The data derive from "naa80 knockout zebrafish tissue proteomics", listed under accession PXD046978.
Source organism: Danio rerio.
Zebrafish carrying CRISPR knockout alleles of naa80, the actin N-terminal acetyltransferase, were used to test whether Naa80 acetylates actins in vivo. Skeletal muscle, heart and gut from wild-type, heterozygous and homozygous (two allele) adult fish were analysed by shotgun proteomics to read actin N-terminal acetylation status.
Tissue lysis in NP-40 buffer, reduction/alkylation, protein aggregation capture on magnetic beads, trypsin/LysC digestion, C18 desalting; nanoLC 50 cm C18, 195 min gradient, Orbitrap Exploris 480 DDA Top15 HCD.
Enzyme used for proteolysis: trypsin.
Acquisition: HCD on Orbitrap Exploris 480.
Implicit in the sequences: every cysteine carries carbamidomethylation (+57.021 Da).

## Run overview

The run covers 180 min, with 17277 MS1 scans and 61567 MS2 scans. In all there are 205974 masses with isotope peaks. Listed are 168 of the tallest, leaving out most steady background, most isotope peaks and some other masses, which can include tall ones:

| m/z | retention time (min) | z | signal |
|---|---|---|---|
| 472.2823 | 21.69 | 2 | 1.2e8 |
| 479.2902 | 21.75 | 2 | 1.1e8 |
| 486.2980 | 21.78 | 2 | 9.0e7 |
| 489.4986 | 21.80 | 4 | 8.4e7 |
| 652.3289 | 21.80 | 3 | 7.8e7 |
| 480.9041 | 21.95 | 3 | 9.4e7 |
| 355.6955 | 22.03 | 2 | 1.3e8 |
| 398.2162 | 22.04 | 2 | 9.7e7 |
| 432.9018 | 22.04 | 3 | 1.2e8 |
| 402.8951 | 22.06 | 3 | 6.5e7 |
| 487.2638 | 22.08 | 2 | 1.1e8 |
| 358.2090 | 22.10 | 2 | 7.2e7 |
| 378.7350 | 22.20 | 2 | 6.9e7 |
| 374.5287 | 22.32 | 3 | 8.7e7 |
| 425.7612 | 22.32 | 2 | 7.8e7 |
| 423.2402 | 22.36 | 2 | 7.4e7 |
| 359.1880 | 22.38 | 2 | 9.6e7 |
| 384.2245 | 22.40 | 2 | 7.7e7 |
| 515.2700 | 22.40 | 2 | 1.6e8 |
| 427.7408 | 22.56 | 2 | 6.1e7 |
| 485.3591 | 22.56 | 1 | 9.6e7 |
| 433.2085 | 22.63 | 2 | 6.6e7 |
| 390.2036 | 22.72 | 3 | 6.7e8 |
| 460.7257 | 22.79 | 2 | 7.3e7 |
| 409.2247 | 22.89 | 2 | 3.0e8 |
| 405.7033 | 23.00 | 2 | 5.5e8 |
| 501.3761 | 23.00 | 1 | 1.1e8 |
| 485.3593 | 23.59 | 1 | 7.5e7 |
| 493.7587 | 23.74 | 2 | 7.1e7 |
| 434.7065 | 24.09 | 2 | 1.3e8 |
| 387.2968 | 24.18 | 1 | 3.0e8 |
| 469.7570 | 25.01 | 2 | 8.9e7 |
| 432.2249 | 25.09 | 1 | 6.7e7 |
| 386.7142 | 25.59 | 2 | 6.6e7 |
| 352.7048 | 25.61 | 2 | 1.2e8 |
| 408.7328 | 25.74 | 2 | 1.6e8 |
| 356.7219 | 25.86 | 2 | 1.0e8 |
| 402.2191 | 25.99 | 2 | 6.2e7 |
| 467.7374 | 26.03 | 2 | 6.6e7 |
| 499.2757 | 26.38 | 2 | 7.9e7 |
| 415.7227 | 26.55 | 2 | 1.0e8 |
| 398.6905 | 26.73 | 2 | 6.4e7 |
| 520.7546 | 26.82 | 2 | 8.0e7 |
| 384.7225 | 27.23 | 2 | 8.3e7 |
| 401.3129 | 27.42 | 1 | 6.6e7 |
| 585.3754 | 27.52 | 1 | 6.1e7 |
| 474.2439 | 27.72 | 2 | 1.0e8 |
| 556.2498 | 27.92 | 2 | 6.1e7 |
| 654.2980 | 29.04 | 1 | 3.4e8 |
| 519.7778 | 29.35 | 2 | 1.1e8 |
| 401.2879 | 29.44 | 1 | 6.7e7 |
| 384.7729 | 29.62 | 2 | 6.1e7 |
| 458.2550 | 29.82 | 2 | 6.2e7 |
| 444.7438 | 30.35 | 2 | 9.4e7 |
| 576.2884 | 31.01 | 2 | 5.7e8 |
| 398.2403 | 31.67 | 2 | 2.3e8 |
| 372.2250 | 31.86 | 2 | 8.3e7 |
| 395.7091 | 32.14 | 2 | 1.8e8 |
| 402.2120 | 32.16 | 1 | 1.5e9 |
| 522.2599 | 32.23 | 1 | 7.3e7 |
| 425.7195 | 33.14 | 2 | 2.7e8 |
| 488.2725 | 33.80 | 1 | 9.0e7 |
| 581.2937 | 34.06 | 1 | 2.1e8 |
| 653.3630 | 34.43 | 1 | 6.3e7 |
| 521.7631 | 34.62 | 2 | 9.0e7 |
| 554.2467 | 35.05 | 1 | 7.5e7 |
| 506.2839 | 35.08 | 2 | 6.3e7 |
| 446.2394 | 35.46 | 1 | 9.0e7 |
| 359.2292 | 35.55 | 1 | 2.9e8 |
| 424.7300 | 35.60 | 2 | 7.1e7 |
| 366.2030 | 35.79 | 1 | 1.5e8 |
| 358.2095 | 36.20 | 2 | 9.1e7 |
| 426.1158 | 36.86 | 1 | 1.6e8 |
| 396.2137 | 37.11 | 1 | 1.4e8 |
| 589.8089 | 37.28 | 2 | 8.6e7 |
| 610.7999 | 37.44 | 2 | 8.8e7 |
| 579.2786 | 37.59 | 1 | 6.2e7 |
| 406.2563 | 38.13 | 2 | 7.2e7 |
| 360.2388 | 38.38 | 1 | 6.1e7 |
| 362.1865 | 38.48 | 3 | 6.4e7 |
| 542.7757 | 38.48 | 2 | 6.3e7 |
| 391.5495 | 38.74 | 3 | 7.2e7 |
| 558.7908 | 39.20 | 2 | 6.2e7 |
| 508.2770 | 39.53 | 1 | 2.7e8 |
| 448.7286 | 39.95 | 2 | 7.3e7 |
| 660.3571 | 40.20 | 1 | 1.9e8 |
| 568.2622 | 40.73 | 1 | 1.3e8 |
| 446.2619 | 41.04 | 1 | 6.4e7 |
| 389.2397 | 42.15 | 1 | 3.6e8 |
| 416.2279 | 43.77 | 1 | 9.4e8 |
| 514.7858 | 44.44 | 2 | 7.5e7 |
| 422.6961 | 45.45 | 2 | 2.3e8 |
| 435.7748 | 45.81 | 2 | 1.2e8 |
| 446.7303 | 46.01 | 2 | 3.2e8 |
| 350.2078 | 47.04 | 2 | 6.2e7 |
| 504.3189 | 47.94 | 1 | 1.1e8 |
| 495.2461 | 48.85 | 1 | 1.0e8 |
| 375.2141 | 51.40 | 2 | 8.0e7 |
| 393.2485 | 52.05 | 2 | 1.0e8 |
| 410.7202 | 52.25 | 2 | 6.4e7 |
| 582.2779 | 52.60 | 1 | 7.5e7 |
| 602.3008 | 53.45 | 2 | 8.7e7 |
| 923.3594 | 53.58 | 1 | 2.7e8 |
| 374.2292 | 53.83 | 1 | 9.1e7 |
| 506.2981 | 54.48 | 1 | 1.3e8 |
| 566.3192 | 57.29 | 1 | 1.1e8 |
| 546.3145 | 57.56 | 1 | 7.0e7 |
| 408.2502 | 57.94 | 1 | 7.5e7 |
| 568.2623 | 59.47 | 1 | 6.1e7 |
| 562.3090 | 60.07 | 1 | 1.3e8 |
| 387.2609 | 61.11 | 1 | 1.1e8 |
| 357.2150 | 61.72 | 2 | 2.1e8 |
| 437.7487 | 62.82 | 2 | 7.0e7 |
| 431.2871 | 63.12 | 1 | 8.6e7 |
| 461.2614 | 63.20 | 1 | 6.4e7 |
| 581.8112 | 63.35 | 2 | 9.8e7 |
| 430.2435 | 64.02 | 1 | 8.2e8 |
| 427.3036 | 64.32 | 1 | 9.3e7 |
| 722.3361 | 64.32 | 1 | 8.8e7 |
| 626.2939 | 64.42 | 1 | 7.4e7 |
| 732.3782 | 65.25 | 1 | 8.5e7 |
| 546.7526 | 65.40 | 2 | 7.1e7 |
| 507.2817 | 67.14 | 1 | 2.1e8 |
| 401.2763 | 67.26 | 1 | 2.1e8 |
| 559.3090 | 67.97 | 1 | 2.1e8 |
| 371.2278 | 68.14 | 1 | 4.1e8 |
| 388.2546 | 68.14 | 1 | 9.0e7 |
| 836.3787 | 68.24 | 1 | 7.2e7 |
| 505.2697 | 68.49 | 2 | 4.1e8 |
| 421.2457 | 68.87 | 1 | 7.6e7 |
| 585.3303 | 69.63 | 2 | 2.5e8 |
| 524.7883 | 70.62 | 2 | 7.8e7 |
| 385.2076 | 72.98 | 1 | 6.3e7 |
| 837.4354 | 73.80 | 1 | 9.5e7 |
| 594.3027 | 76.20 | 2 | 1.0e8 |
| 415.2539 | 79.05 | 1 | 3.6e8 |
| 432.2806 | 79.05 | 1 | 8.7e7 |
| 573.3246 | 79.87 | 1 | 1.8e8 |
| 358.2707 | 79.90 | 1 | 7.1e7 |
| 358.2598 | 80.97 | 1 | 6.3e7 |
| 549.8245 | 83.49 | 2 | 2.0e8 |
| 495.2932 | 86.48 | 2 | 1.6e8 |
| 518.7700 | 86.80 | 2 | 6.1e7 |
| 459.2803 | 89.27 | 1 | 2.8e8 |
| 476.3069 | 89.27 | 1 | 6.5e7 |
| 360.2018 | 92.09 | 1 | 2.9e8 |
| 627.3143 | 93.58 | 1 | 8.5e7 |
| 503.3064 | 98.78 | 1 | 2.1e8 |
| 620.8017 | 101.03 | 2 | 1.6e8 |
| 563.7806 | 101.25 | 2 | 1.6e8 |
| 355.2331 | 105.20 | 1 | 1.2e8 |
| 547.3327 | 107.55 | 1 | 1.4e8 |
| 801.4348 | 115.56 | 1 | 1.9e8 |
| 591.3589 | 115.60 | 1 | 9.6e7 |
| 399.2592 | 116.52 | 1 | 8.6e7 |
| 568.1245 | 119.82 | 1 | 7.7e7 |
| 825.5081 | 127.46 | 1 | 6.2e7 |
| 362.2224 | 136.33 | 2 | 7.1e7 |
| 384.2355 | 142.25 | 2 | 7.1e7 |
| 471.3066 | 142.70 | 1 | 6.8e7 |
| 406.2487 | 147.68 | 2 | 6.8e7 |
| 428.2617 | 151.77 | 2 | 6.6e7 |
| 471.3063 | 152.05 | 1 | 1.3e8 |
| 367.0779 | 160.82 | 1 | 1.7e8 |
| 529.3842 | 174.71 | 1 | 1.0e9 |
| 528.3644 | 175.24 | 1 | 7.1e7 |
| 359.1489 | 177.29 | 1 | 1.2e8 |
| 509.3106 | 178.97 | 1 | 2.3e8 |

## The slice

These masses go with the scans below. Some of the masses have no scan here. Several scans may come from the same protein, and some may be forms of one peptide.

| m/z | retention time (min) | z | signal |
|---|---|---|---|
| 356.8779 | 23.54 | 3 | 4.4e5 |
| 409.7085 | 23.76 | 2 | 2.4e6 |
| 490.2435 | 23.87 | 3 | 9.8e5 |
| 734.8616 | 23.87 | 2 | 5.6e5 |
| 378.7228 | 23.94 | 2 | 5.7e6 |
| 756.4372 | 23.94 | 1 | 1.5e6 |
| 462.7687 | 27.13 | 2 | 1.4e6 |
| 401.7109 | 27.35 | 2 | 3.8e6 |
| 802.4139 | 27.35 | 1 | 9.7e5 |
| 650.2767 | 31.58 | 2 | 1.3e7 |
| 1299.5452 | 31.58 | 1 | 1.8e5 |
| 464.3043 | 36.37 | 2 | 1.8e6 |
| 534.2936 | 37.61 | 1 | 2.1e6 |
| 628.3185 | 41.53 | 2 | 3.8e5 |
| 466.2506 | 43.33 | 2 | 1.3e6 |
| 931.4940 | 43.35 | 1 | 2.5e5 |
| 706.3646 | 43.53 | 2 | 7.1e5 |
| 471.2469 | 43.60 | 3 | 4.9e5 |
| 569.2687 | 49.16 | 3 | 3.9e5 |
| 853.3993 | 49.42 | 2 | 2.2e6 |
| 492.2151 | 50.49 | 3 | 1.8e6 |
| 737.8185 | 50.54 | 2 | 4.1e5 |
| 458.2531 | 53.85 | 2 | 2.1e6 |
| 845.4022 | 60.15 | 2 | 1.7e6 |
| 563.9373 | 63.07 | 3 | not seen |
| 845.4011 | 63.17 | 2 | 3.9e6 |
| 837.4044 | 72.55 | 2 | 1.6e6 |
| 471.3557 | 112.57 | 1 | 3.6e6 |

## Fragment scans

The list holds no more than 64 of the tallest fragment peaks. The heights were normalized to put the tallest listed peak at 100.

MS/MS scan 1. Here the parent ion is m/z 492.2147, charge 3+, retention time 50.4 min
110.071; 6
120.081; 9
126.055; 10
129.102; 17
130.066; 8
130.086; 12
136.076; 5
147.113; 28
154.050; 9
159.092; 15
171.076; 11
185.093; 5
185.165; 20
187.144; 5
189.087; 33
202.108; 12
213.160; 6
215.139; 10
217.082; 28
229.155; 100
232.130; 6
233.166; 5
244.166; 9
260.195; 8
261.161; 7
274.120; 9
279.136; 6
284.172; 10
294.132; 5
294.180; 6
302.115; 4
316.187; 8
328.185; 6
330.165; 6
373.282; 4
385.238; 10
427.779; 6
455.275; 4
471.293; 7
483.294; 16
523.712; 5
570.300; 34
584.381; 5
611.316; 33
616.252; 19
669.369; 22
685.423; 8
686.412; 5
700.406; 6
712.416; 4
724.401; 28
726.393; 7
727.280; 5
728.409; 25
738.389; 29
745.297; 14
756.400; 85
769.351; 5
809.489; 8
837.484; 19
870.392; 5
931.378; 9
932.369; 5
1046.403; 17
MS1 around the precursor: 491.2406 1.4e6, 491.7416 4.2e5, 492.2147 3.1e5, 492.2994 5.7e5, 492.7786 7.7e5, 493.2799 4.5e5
Identified fragments: 110.071 -> imm. H; 129.102 -> y1-H2O; 130.086 -> y1-NH3; 147.113 -> y1; 159.092 -> imm. W; 189.087 -> a2; 217.082 -> b2; 284.172 -> y2; 328.185 -> internal-LVD; 330.165 -> b3; 616.252 -> y5; 727.280 -> y6-H2O; 745.297 -> y6; 931.378 -> y7; 1046.403 -> y8
Hits:
1) SELVDWEGCDHK | confident

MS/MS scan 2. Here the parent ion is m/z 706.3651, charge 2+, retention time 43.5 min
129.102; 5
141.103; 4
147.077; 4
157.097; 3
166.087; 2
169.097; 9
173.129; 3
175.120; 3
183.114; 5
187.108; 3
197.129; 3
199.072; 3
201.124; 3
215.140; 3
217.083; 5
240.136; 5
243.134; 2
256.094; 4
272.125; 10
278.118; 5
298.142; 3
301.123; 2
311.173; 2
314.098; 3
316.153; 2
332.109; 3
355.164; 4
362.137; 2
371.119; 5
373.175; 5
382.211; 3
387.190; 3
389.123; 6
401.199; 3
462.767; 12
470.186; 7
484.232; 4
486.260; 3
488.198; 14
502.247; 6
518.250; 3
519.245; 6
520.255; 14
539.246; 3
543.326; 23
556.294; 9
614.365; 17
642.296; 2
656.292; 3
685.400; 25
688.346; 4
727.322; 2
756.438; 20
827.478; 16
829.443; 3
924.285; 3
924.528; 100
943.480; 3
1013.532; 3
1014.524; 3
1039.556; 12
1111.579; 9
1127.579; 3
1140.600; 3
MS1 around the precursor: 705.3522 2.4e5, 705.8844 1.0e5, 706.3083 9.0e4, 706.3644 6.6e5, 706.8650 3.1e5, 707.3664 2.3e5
Identified fragments: 129.102 -> a2; 141.103 -> internal-PA-CO; 157.097 -> b2; 169.097 -> internal-PA; 175.120 -> y1; 197.129 -> internal-TI-H2O; 199.072 -> internal-DT-H2O; 215.140 -> internal-TI; 217.083 -> internal-DT; 240.136 -> internal-PAA; 272.125 -> b3; 311.173 -> internal-PAAA; 314.098 -> internal-DTD-H2O; 332.109 -> internal-DTD; 355.164 -> b4-H2O; 373.175 -> b4; 382.211 -> internal-PAAAA; 462.767 -> y10++; 470.186 -> b5-H2O; 488.198 -> b5; 543.326 -> y5; 614.365 -> y6; 656.292 -> b7; 685.400 -> y7; 727.322 -> b8; 756.438 -> y8; 827.478 -> y9; 924.528 -> y10; 1039.556 -> y11; 1140.600 -> y12
Hits:
1) VGDTDPAAAAPGTIR | confident

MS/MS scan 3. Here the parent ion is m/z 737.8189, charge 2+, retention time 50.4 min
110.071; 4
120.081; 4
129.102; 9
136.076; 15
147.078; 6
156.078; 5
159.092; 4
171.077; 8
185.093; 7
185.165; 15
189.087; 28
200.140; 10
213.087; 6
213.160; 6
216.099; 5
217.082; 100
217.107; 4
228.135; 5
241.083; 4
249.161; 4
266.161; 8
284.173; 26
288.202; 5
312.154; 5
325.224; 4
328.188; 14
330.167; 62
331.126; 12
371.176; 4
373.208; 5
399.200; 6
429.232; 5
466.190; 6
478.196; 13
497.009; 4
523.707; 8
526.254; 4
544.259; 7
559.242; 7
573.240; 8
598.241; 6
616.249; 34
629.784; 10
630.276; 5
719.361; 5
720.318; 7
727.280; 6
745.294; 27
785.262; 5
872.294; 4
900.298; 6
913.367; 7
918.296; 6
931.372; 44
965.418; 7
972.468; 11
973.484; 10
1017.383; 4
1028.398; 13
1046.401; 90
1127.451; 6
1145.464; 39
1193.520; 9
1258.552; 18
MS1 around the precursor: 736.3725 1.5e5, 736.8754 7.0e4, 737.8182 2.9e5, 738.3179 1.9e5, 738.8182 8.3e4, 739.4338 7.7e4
Same neutral mass as scan 1, at another charge and at about the same time. Recurring here: scan 1's b2, b3, y2, y5, y6, y7 and y8.
Identified fragments: 110.071 -> imm. H; 129.102 -> y1-H2O; 159.092 -> imm. W; 185.165 -> internal-LV-CO; 189.087 -> a2; 213.160 -> internal-LV; 217.082 -> b2; 266.161 -> y2-H2O; 284.173 -> y2; 312.154 -> b3-H2O; 328.188 -> internal-LVD; 330.167 -> b3; 399.200 -> y3; 429.232 -> b4; 466.190 -> y7++; 523.707 -> y8++; 526.254 -> b5-H2O; 544.259 -> b5; 573.240 -> y9++; 598.241 -> y5-H2O; 616.249 -> y5; 629.784 -> y10++; 727.280 -> y6-H2O; 745.294 -> y6; 913.367 -> y7-H2O; 931.372 -> y7; 1028.398 -> y8-H2O; 1046.401 -> y8; 1127.451 -> y9-H2O; 1145.464 -> y9; 1258.552 -> y10
Hits:
1) SELVDWEGCDHK | confident

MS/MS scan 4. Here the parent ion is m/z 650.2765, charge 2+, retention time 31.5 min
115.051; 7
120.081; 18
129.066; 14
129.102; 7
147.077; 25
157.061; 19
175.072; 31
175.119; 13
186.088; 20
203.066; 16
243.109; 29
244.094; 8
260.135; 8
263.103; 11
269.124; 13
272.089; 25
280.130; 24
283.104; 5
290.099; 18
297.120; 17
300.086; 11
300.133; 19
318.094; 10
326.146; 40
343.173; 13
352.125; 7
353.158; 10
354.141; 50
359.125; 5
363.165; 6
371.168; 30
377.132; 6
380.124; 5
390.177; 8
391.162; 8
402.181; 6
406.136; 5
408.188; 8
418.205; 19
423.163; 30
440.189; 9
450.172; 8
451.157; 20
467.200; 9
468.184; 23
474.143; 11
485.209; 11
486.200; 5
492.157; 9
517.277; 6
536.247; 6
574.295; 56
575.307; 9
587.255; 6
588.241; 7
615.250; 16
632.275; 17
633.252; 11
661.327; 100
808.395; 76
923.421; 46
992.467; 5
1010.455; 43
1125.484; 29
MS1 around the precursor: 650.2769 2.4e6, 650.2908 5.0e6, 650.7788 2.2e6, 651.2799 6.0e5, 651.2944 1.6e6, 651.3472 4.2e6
Identified fragments: 120.081 -> imm. F; 147.077 -> a2; 157.061 -> b2-H2O; 175.072 -> b2; 175.119 -> y1; 203.066 -> internal-SD; 244.094 -> internal-NE; 263.103 -> internal-DF; 272.089 -> b3-H2O; 290.099 -> b3; 300.086 -> internal-DSD-H2O; 318.094 -> internal-DSD; 377.132 -> b4; 418.205 -> y3; 474.143 -> b5-H2O; 492.157 -> b5; 517.277 -> y4; 574.295 -> y5; 661.327 -> y6; 808.395 -> y7; 923.421 -> y8; 1010.455 -> y9; 1125.484 -> y10
Hits:
1) SSDSDFSGVNER | confident

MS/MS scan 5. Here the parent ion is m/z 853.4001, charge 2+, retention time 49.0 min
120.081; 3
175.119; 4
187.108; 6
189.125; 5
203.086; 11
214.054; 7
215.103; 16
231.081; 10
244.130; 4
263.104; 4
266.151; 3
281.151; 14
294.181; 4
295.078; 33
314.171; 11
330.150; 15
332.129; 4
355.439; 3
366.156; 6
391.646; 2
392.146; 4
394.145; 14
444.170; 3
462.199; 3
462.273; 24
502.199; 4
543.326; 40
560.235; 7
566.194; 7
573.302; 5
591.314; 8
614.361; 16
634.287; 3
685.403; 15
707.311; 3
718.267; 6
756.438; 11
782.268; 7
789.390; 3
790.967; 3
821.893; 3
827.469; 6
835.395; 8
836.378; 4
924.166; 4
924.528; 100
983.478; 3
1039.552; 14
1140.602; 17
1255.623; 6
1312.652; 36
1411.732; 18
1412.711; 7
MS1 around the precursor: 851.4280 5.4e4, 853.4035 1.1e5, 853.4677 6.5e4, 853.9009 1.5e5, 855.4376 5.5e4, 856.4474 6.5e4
Against scan 2, the neutral mass is about 294.07 Da heavier. Recurring here: that scan's y5, y6, y7, y8, y9, y10, y11 and y12. Shifted by that mass: that scan's b3 to 566.194 (b5 here), b5 to 782.268 (b7 here).
Identified fragments: 175.119 -> y1; 231.081 -> b2-CH4SO; 295.078 -> b2; 330.150 -> b3-CH4SO; 366.156 -> a3; 394.145 -> b3; 502.199 -> b5-CH4SO; 543.326 -> y5; 566.194 -> b5; 614.361 -> y6; 685.403 -> y7; 718.267 -> b7-CH4SO; 756.438 -> y8; 782.268 -> b7; 827.469 -> y9; 924.528 -> y10; 1039.552 -> y11; 1140.602 -> y12; 1255.623 -> y13; 1312.652 -> y14; 1411.732 -> y15
Hits:
1) M(+15.99)M(+15.99)VGDTDPAAAAPGTIR | confident

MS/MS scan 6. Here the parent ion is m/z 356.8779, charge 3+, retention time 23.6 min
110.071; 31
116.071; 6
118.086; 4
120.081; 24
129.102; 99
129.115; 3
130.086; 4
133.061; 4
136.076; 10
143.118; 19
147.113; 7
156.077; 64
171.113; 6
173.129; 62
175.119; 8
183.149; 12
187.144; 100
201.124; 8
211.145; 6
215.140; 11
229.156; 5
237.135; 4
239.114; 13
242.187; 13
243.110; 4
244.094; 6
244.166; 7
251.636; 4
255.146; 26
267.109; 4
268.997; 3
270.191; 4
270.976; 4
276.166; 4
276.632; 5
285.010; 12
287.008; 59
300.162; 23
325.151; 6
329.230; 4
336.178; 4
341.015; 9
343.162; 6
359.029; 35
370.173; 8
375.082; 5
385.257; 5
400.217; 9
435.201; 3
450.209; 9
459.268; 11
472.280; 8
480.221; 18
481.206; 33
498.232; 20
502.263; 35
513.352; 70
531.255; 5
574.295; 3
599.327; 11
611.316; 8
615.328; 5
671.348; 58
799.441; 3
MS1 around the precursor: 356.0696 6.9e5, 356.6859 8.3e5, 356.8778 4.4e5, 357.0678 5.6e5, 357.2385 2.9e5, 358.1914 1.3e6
Identified fragments: 129.115 -> imm. R; 143.118 -> a2; 171.113 -> b2; 175.119 -> y1; 242.187 -> a3; 336.178 -> y6++; 459.268 -> y4; 574.295 -> y5; 671.348 -> y6; 799.441 -> y7
Hits:
1) VAVKPDGVQR | probable

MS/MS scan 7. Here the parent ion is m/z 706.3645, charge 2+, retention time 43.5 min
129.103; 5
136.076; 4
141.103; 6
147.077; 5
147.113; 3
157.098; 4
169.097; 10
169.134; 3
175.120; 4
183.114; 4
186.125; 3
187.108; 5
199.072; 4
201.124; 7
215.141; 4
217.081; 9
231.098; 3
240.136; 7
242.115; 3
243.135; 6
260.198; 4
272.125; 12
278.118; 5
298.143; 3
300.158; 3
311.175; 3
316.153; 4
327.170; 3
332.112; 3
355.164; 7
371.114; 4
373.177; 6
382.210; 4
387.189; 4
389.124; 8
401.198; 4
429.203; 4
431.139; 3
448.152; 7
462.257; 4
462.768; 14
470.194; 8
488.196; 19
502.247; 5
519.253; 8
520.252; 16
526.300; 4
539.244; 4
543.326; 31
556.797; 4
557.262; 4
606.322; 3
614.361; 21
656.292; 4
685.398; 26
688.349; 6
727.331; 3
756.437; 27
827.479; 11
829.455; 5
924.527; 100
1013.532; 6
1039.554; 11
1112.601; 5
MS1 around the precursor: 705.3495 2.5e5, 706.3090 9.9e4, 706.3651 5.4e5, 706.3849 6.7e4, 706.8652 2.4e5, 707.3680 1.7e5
The same precursor as scan 2 and at about the same time. The peaks in common include that scan's y5, y6, y7, y8, y9, y10, y10++ and y11.
Identified fragments: 129.103 -> a2; 141.103 -> internal-PA-CO; 157.098 -> b2; 169.097 -> internal-PA; 175.120 -> y1; 199.072 -> internal-DT-H2O; 215.141 -> internal-TI; 217.081 -> internal-DT; 240.136 -> internal-PAA; 272.125 -> b3; 311.175 -> internal-PAAA; 332.112 -> internal-DTD; 355.164 -> b4-H2O; 373.177 -> b4; 382.210 -> internal-PAAAA; 462.768 -> y10++; 470.194 -> b5-H2O; 488.196 -> b5; 526.300 -> y5-NH3; 543.326 -> y5; 614.361 -> y6; 656.292 -> b7; 685.398 -> y7; 727.331 -> b8; 756.437 -> y8; 827.479 -> y9; 924.527 -> y10; 1039.554 -> y11
Hits:
1) VGDTDPAAAAPGTIR | confident

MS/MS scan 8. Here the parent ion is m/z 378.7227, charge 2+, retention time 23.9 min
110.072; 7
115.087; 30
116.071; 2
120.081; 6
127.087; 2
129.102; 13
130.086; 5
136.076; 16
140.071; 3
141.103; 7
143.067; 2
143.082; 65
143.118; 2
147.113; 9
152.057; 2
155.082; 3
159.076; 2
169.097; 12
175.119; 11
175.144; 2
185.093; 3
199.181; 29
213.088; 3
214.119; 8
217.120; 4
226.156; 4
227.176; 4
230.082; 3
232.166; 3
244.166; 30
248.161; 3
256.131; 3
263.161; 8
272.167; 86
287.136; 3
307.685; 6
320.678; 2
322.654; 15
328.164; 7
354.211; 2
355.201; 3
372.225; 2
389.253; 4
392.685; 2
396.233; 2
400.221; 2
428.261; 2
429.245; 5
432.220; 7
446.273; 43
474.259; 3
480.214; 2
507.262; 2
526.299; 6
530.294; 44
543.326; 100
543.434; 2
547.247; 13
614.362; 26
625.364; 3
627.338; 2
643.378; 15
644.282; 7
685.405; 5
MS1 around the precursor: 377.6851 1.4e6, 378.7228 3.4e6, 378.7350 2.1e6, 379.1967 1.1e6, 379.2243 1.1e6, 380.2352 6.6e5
Compared with scan 7, the neutral mass is about 655.28 Da lighter. Recurring here: scan 7's y1, y5, y6 and y7.
Identified fragments: 115.087 -> a2; 127.087 -> internal-PG-CO; 141.103 -> internal-AP-CO; 143.082 -> b2; 155.082 -> internal-PG; 159.076 -> internal-GT; 169.097 -> internal-AP; 175.119 -> y1; 214.119 -> b3; 256.131 -> internal-PGT; 263.161 -> y5-H2O++; 272.167 -> y5++; 307.685 -> y6++; 372.225 -> y3-NH3; 389.253 -> y3; 428.261 -> y4-H2O; 429.245 -> y4-NH3; 446.273 -> y4; 526.299 -> y5-NH3; 543.326 -> y5; 614.362 -> y6; 685.405 -> y7
Hits:
1) AAAPGTIR | confident

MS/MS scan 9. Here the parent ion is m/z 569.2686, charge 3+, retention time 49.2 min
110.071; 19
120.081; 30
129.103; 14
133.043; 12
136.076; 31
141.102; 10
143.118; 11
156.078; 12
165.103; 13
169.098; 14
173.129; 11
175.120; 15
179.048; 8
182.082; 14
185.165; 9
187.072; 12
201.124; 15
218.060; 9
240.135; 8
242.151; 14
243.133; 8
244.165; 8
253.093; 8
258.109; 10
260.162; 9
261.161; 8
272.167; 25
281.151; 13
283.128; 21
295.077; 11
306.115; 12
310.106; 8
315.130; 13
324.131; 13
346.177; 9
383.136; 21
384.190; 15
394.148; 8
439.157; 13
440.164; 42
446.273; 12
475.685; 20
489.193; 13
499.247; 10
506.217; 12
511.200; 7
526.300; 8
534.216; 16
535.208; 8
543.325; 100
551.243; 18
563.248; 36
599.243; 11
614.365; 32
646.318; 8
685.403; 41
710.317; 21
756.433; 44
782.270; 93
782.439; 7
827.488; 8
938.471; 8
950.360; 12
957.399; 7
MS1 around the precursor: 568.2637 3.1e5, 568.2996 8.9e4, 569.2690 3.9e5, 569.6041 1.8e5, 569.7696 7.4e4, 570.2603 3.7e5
Same neutral mass as scan 5, at another charge and at about the same time. The peaks in common include that scan's b2, b3, b7, y1, y5, y6, y7 and y8.
Identified fragments: 175.120 -> y1; 240.135 -> internal-PAA; 272.167 -> y5++; 295.077 -> b2; 394.148 -> b3; 446.273 -> y4; 526.300 -> y5-NH3; 543.325 -> y5; 614.365 -> y6; 685.403 -> y7; 756.433 -> y8; 782.270 -> b7; 950.360 -> b9; 957.399 -> b10-CH4SO
Hits:
1) M(+15.99)M(+15.99)VGDTDPAAAAPGTIR | confident

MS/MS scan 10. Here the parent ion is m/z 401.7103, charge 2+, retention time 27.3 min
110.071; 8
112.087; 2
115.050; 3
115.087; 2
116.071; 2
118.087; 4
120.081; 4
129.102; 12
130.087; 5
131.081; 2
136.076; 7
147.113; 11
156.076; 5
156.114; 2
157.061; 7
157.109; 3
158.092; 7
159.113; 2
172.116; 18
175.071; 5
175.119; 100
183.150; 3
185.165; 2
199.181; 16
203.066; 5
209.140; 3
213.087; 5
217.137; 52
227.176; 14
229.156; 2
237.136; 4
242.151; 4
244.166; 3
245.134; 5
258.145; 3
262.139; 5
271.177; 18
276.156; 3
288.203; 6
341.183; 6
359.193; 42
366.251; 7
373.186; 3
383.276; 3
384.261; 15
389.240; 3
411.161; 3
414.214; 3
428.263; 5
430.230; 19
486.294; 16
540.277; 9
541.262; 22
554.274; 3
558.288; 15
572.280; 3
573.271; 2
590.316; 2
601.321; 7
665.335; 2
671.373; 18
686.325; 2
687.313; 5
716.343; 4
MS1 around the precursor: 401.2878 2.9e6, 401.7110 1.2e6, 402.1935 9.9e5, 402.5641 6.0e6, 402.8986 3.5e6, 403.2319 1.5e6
Identified fragments: 129.102 -> y1-H2O; 130.087 -> y1-NH3; 147.113 -> y1; 217.137 -> a2; 245.134 -> b2; 262.139 -> y2; 341.183 -> y3-H2O; 359.193 -> y3; 373.186 -> b3; 430.230 -> y4; 540.277 -> y5-H2O; 541.262 -> y5-NH3; 558.288 -> y5; 671.373 -> y6
Hits:
1) MLQAPDK | confident

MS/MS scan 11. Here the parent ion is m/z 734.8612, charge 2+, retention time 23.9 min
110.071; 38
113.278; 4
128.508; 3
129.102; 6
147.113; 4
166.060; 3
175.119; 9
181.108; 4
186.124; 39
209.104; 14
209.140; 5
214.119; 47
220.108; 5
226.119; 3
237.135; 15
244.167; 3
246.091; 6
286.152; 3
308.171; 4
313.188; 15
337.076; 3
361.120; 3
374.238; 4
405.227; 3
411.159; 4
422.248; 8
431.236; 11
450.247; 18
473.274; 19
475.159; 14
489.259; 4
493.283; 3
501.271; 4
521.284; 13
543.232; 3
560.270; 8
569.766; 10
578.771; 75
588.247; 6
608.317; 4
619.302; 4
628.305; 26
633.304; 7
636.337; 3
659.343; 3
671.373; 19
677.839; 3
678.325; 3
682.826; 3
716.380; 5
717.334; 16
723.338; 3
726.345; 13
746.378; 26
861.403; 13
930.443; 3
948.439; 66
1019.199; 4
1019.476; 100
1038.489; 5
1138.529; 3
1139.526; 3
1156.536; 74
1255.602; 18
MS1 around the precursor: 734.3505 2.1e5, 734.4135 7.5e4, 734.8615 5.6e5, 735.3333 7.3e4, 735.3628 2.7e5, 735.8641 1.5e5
Identified fragments: 110.071 -> imm. H; 175.119 -> y1; 181.108 -> internal-HA-CO; 186.124 -> a2; 209.104 -> internal-HA; 209.140 -> internal-VH-CO; 214.119 -> b2; 237.135 -> internal-VH; 286.152 -> y2-NH3; 308.171 -> internal-VHA; 313.188 -> b3; 411.159 -> internal-HASD; 431.236 -> y4; 450.247 -> b4; 521.284 -> b5; 569.766 -> y11-H2O++; 578.771 -> y11++; 608.317 -> b6; 619.302 -> y12-H2O++; 628.305 -> y12++; 659.343 -> y6; 677.839 -> y13++; 723.338 -> b7; 726.345 -> parent-NH3++; 746.378 -> y7; 861.403 -> y8; 948.439 -> y9; 1019.476 -> y10; 1038.489 -> b10; 1138.529 -> y11-H2O; 1139.526 -> y11-H2O isotope; 1156.536 -> y11; 1255.602 -> y12
Hits:
1) NVVHASDSVEGAQR | confident

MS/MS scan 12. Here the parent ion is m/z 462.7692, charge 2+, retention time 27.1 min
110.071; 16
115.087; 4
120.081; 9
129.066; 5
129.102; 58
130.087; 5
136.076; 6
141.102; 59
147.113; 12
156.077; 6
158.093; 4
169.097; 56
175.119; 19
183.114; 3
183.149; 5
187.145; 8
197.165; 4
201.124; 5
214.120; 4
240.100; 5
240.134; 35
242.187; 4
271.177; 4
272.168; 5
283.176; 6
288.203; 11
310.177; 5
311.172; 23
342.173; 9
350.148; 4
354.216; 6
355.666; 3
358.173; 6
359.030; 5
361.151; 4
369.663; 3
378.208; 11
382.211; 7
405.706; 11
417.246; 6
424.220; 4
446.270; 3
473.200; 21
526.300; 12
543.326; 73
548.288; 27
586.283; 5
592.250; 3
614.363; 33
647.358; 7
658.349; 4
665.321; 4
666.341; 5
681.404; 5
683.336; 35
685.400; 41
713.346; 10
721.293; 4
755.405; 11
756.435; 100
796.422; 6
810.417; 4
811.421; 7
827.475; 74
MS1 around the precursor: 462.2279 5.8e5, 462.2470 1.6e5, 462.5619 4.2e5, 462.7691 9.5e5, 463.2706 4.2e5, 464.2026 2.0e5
Relative to scan 8, this peptide measures about 168.09 Da heavier. The peaks in common include scan 8's y1, y4, y5, y5++, y6 and y7. Shifted by that mass: that scan's b2 to 311.172 (b4 here), b3 to 382.211 (b5 here).
Identified fragments: 141.102 -> a2; 158.093 -> y1-NH3; 169.097 -> b2; 175.119 -> y1; 214.120 -> internal-AAA; 240.134 -> b3; 271.177 -> y2-NH3; 272.168 -> y5++; 283.176 -> a4; 288.203 -> y2; 311.172 -> b4; 354.216 -> a5; 382.211 -> b5; 446.270 -> y4; 526.300 -> y5-NH3; 543.326 -> y5; 614.363 -> y6; 685.400 -> y7; 756.435 -> y8; 827.475 -> y9
Hits:
1) PAAAAPGTIR | confident

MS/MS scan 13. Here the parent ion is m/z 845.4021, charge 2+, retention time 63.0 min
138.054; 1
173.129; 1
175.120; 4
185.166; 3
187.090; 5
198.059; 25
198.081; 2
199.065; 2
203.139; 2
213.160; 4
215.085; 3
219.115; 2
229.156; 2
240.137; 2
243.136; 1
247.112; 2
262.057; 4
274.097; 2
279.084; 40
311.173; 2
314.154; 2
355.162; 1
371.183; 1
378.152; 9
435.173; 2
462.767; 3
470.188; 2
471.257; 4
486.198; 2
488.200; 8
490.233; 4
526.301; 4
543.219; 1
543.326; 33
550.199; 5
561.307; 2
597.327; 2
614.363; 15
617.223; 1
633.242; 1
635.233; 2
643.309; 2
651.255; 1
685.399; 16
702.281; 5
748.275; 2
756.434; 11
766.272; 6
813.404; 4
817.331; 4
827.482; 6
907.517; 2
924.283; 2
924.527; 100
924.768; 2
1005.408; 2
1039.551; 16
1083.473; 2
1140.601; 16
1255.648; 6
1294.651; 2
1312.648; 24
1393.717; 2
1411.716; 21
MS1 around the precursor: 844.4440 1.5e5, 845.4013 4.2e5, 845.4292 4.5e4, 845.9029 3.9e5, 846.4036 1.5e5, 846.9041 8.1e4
Against scan 9, the neutral mass is about 15.99 Da lighter. Shared peaks include that scan's y1, y5, y6, y7 and y8. Shifted by that mass: that scan's b2 to 279.084, b3 to 378.152, b7 to 766.272.
Identified fragments: 175.120 -> y1; 215.085 -> b2-CH4SO; 219.115 -> internal-M(+15.99)V-CO; 247.112 -> internal-M(+15.99)V; 279.084 -> b2; 311.173 -> internal-PAAA; 314.154 -> b3-CH4SO; 355.162 -> internal-DPAA; 378.152 -> b3; 435.173 -> b4; 462.767 -> y10++; 486.198 -> b5-CH4SO; 526.301 -> y5-NH3; 543.326 -> y5; 550.199 -> b5; 614.363 -> y6; 633.242 -> b6-H2O; 685.399 -> y7; 702.281 -> b7-CH4SO; 756.434 -> y8; 766.272 -> b7; 813.404 -> parent-CH4SO++; 827.482 -> y9; 924.527 -> y10; 1005.408 -> b10; 1039.551 -> y11; 1083.473 -> b12-CH4SO; 1140.601 -> y12; 1294.651 -> y14-H2O; 1312.648 -> y14; 1393.717 -> y15-H2O; 1411.716 -> y15
Hits:
1) MM(+15.99)VGDTDPAAAAPGTIR | likely
2) M(+15.99)MVGDTDPAAAAPGTIR | unlikely

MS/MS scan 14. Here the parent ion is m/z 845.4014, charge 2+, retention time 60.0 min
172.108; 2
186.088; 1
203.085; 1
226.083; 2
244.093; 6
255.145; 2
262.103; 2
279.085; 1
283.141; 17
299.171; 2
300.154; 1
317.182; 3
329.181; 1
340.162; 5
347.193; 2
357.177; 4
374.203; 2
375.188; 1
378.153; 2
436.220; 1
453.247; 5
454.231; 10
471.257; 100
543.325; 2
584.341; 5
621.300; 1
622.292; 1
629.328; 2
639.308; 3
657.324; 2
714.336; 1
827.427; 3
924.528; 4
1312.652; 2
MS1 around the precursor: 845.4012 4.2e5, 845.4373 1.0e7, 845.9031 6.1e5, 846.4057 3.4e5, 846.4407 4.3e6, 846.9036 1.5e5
Against scan 9, this peptide measures about 16.00 Da lighter. Recurring here: scan 9's y5. Moved by the same mass: scan 9's b2 to 279.085, b3 to 378.153.
Identified fragments: 279.085 -> b2; 378.153 -> b3; 543.325 -> y5; 924.528 -> y10; 1312.652 -> y14
Hits:
1) M(+15.99)MVGDTDPAAAAPGTIR | possible
2) MM(+15.99)VGDTDPAAAAPGTIR | unlikely

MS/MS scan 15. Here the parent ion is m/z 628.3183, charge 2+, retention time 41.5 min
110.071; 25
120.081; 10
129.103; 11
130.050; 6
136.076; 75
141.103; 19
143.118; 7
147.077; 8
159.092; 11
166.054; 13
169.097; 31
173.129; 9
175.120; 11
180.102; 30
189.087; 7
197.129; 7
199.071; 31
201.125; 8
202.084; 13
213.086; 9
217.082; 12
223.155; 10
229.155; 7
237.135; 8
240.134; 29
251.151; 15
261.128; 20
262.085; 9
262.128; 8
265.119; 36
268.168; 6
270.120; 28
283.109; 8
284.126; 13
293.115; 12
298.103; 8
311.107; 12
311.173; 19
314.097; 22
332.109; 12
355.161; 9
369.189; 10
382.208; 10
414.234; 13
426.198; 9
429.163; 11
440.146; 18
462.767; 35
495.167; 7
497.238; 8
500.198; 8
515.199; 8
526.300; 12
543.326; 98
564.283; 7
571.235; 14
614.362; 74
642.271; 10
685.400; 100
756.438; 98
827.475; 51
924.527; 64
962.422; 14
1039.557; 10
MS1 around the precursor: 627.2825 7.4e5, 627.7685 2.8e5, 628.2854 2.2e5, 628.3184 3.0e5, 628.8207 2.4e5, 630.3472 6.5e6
Relative to scan 7, the neutral mass is about 156.09 Da lighter. Recurring here: that scan's y5, y6, y7, y8, y9, y10, y10++ and y11. Moved by the same mass: scan 7's b4 to 217.082 (b2 here), b5 to 332.109 (b3 here), b7 to 500.198 (b5 here), b8 to 571.235 (b6 here).
Identified fragments: 141.103 -> internal-PA-CO; 169.097 -> internal-PA; 175.120 -> y1; 189.087 -> a2; 199.071 -> b2-H2O; 213.086 -> internal-DP; 217.082 -> b2; 240.134 -> internal-PAA; 284.126 -> internal-DPA; 311.173 -> internal-PAAA; 314.097 -> b3-H2O; 332.109 -> b3; 355.161 -> internal-DPAA; 382.208 -> internal-PAAAA; 429.163 -> b4; 462.767 -> y10++; 500.198 -> b5; 526.300 -> y5-NH3; 543.326 -> y5; 571.235 -> b6; 614.362 -> y6; 642.271 -> b7; 685.400 -> y7; 756.438 -> y8; 827.475 -> y9; 924.527 -> y10; 1039.557 -> y11
Hits:
1) DTDPAAAAPGTIR | confident

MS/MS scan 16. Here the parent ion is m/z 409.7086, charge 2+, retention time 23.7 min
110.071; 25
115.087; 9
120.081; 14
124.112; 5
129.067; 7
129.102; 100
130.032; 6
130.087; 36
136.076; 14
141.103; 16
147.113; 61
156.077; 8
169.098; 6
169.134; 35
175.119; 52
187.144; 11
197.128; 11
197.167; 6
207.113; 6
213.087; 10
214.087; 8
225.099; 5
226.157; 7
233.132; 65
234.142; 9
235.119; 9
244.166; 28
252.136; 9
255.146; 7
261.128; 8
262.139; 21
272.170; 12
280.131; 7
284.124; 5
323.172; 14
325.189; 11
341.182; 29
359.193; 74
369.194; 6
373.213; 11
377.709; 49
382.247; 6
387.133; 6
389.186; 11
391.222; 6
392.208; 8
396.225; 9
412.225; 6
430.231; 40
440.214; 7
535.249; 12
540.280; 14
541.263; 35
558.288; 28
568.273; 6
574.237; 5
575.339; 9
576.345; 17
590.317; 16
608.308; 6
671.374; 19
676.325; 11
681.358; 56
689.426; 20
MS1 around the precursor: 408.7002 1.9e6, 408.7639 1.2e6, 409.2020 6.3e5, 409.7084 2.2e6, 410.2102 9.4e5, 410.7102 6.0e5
Relative to scan 10, the neutral mass is about 16.00 Da heavier. Shared peaks include scan 10's y1, y2, y3, y4, y5 and y6. Shifted by that mass: scan 10's b2 to 261.128, b3 to 389.186.
Identified fragments: 129.102 -> y1-H2O; 130.087 -> y1-NH3; 147.113 -> y1; 197.128 -> b2-CH4SO; 233.132 -> a2; 261.128 -> b2; 262.139 -> y2; 284.124 -> internal-APD; 325.189 -> b3-CH4SO; 341.182 -> y3-H2O; 359.193 -> y3; 377.709 -> parent-CH4SO++; 389.186 -> b3; 396.225 -> b4-CH4SO; 430.231 -> y4; 540.280 -> y5-H2O; 541.263 -> y5-NH3; 558.288 -> y5; 608.308 -> b6-CH4SO; 671.374 -> y6
Hits:
1) M(+15.99)LQAPDK | confident

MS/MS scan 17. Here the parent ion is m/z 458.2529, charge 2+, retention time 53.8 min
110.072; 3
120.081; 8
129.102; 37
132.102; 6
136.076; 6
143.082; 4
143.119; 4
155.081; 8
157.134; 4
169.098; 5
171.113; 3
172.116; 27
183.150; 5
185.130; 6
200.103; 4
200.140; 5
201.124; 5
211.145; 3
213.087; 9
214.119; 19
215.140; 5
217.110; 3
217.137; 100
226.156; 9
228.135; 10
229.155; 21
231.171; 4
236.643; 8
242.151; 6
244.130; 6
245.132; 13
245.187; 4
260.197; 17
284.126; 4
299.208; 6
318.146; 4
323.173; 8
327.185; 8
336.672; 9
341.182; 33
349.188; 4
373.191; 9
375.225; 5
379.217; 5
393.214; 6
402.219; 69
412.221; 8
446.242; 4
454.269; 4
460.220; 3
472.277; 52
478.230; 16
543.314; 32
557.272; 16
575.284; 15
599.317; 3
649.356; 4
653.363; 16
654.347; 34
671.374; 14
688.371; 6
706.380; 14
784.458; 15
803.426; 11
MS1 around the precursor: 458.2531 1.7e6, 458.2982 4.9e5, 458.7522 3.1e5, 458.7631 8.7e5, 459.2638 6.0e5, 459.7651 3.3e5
Relative to scan 10, this peptide measures about 113.09 Da heavier. The peaks in common include that scan's b2 and b3. Moved by the same mass: that scan's y1 to 260.197 (y2 here), y2 to 375.225 (y3 here), y3 to 472.277 (y4 here), y4 to 543.314 (y5 here), y5 to 671.374 (y6 here).
Identified fragments: 132.102 -> y1; 169.098 -> internal-AP; 200.103 -> internal-QA; 213.087 -> internal-PD; 217.137 -> a2; 236.643 -> y4++; 242.151 -> internal-LQ; 244.130 -> internal-DK; 245.132 -> b2; 260.197 -> y2; 284.126 -> internal-APD; 327.185 -> y6-H2O++; 341.182 -> internal-PDK; 373.191 -> b3; 375.225 -> y3; 412.221 -> internal-APDK; 454.269 -> y4-H2O; 472.277 -> y4; 543.314 -> y5; 653.363 -> y6-H2O; 654.347 -> y6-NH3; 671.374 -> y6; 784.458 -> y7
Hits:
1) MLQAPDKL | confident

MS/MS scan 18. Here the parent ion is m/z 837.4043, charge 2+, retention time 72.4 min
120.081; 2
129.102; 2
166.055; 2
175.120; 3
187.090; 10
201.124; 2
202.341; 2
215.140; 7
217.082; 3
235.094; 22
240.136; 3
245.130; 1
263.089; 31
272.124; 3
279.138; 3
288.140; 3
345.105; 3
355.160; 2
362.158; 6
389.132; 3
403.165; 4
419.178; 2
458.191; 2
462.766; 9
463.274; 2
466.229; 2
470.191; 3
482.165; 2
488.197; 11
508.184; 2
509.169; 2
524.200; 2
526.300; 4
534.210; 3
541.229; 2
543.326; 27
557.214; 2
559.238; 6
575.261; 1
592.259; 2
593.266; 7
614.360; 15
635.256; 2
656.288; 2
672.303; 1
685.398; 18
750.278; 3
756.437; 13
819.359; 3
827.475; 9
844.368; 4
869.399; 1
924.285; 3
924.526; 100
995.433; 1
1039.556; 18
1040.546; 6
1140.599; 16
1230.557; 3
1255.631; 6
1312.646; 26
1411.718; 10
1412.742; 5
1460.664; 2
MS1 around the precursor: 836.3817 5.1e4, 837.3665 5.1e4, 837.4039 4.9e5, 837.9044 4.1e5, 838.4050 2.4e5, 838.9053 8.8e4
Against scan 9, this peptide measures about 31.99 Da lighter. Recurring here: that scan's y1, y5, y6, y7 and y8. Moved by the same mass: scan 9's b2 to 263.089, b3 to 362.158, b7 to 750.278.
Identified fragments: 175.120 -> y1; 215.140 -> internal-TI; 217.082 -> internal-DT; 235.094 -> a2; 240.136 -> internal-PAA; 263.089 -> b2; 272.124 -> internal-VGD; 288.140 -> internal-MVG; 355.160 -> internal-DPAA; 362.158 -> b3; 389.132 -> internal-GDTD; 403.165 -> internal-MVGD; 419.178 -> b4; 462.766 -> y10++; 526.300 -> y5-NH3; 534.210 -> b5; 543.326 -> y5; 614.360 -> y6; 635.256 -> b6; 685.398 -> y7; 750.278 -> b7; 756.437 -> y8; 827.475 -> y9; 924.526 -> y10; 1039.556 -> y11; 1140.599 -> y12; 1255.631 -> y13; 1312.646 -> y14; 1411.718 -> y15
Hits:
1) MMVGDTDPAAAAPGTIR | confident

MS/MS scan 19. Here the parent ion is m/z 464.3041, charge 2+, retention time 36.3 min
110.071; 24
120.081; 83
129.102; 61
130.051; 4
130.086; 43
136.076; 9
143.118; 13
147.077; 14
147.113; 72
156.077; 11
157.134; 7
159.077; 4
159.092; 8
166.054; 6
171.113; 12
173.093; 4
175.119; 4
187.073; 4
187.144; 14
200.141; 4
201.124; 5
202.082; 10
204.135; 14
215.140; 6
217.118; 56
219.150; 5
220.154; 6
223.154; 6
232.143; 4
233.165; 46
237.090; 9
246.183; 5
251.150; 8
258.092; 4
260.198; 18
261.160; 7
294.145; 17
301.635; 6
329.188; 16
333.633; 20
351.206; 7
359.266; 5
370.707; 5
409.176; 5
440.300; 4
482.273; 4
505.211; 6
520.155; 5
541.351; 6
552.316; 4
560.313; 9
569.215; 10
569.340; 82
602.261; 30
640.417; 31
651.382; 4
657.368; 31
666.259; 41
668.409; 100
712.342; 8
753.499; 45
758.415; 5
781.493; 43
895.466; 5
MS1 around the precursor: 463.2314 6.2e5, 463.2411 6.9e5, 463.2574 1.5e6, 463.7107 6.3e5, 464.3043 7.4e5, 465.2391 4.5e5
Identified fragments: 129.102 -> y1-H2O; 130.086 -> y1-NH3; 147.113 -> y1; 260.198 -> y2; 359.266 -> y3; 440.300 -> b4; 552.316 -> b5-NH3; 569.340 -> b5; 640.417 -> a6; 651.382 -> b6-NH3; 668.409 -> b6; 753.499 -> a7; 781.493 -> b7
Hits:
1) RLIGEVIK | likely

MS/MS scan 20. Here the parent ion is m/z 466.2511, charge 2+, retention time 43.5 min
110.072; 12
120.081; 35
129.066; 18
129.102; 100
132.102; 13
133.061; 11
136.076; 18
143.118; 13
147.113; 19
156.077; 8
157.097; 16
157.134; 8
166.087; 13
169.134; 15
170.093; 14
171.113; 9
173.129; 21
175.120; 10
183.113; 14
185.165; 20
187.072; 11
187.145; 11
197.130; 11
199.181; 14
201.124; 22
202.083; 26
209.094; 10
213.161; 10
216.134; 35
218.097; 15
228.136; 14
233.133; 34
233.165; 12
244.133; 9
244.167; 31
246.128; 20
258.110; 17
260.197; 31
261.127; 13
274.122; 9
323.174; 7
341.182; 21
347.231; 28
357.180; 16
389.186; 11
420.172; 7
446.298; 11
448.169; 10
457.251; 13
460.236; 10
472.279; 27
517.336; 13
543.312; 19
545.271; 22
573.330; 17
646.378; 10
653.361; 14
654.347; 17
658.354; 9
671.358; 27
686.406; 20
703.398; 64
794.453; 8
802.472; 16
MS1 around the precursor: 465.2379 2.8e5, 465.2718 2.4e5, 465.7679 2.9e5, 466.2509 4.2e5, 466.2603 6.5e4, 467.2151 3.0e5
Relative to scan 17, this peptide measures about 16.00 Da heavier. The peaks in common include scan 17's y1, y2, y4 and y5. Moved by the same mass: that scan's b2 to 261.127, b3 to 389.186.
Identified fragments: 132.102 -> y1; 197.130 -> b2-CH4SO; 233.133 -> a2; 260.197 -> y2; 261.127 -> b2; 389.186 -> b3; 472.279 -> y4; 543.312 -> y5; 653.361 -> y6-H2O; 654.347 -> y6-NH3
Hits:
1) M(+15.99)LQAPDKL | confident

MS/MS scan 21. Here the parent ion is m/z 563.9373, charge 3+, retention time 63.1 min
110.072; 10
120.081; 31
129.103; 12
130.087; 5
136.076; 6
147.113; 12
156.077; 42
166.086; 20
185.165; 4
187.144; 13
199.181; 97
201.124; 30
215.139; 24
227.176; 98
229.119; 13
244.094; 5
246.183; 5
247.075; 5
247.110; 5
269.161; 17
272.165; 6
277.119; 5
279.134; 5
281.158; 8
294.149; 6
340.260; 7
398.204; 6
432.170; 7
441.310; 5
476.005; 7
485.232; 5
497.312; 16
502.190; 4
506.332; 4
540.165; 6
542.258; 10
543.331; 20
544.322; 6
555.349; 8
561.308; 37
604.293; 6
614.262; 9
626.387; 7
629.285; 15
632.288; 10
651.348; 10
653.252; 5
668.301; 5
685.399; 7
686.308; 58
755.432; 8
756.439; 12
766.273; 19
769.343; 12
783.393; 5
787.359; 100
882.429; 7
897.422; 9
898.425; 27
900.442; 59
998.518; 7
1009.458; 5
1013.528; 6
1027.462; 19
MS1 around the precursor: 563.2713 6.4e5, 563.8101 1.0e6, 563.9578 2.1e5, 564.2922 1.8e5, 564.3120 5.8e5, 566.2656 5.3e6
Identified fragments: 272.165 -> y5++; 543.331 -> y5; 685.399 -> y7; 756.439 -> y8; 766.273 -> b7
Hits:
1) MM(+15.99)VGDTDPAAAAPGTIR | unlikely
2) M(+15.99)MVGDTDPAAAAPGTIR | unlikely

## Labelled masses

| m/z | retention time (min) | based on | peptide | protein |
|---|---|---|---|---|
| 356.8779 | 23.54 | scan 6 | VAVKPDGVQR | nme4 |
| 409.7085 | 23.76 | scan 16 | M(+15.99)LQAPDK | nme4 |
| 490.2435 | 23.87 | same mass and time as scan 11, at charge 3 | NVVHASDSVEGAQR | nme4 |
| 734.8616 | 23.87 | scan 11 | NVVHASDSVEGAQR | nme4 |
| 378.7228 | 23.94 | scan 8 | AAAPGTIR | nme4 |
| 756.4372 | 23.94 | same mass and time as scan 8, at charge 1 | AAAPGTIR | nme4 |
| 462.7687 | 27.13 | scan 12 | PAAAAPGTIR | nme4 |
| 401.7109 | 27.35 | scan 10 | MLQAPDK | nme4 |
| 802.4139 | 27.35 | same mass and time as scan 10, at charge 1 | MLQAPDK | nme4 |
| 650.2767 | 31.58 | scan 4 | SSDSDFSGVNER | nme4 |
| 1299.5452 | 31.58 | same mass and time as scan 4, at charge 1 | SSDSDFSGVNER | nme4 |
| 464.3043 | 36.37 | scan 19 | RLIGEVIK (uncertain) | nme4, if the peptide is right |
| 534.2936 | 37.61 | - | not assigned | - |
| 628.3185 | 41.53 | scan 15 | DTDPAAAAPGTIR | nme4 |
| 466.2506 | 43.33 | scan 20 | M(+15.99)LQAPDKL | nme4 |
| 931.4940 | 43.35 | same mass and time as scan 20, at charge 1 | M(+15.99)LQAPDKL | nme4 |
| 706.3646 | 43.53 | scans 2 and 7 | VGDTDPAAAAPGTIR | nme4 |
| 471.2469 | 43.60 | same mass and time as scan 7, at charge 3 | VGDTDPAAAAPGTIR | nme4 |
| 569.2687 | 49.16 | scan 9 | M(+15.99)M(+15.99)VGDTDPAAAAPGTIR | nme4 |
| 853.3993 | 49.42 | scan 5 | M(+15.99)M(+15.99)VGDTDPAAAAPGTIR | nme4 |
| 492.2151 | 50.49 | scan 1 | SELVDWEGCDHK | nme4 |
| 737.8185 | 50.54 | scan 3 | SELVDWEGCDHK | nme4 |
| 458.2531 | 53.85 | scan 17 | MLQAPDKL | nme4 |
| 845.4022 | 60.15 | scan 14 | M(+15.99)MVGDTDPAAAAPGTIR (site uncertain) | nme4 |
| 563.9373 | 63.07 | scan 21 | MM(+15.99)VGDTDPAAAAPGTIR (only a guess) | nme4, if the peptide is right |
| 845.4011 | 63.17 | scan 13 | MM(+15.99)VGDTDPAAAAPGTIR (site uncertain) | nme4 |
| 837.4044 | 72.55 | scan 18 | MMVGDTDPAAAAPGTIR | nme4 |
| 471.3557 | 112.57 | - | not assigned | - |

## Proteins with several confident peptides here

- Scans 1, 2, 3, 4, 5, 6, 7, 8, 9, 10, 11, 12, 13, 14, 15, 16, 17, 18 and 20: 11 peptides of Nucleoside diphosphate kinase (nme4, A0AB40E4T4). These scans cover residues 35-46, 49-58, 80-87, 129-145, 155-168 and 177-188 of its 193 residues. Scans 19 and 21 may belong here too.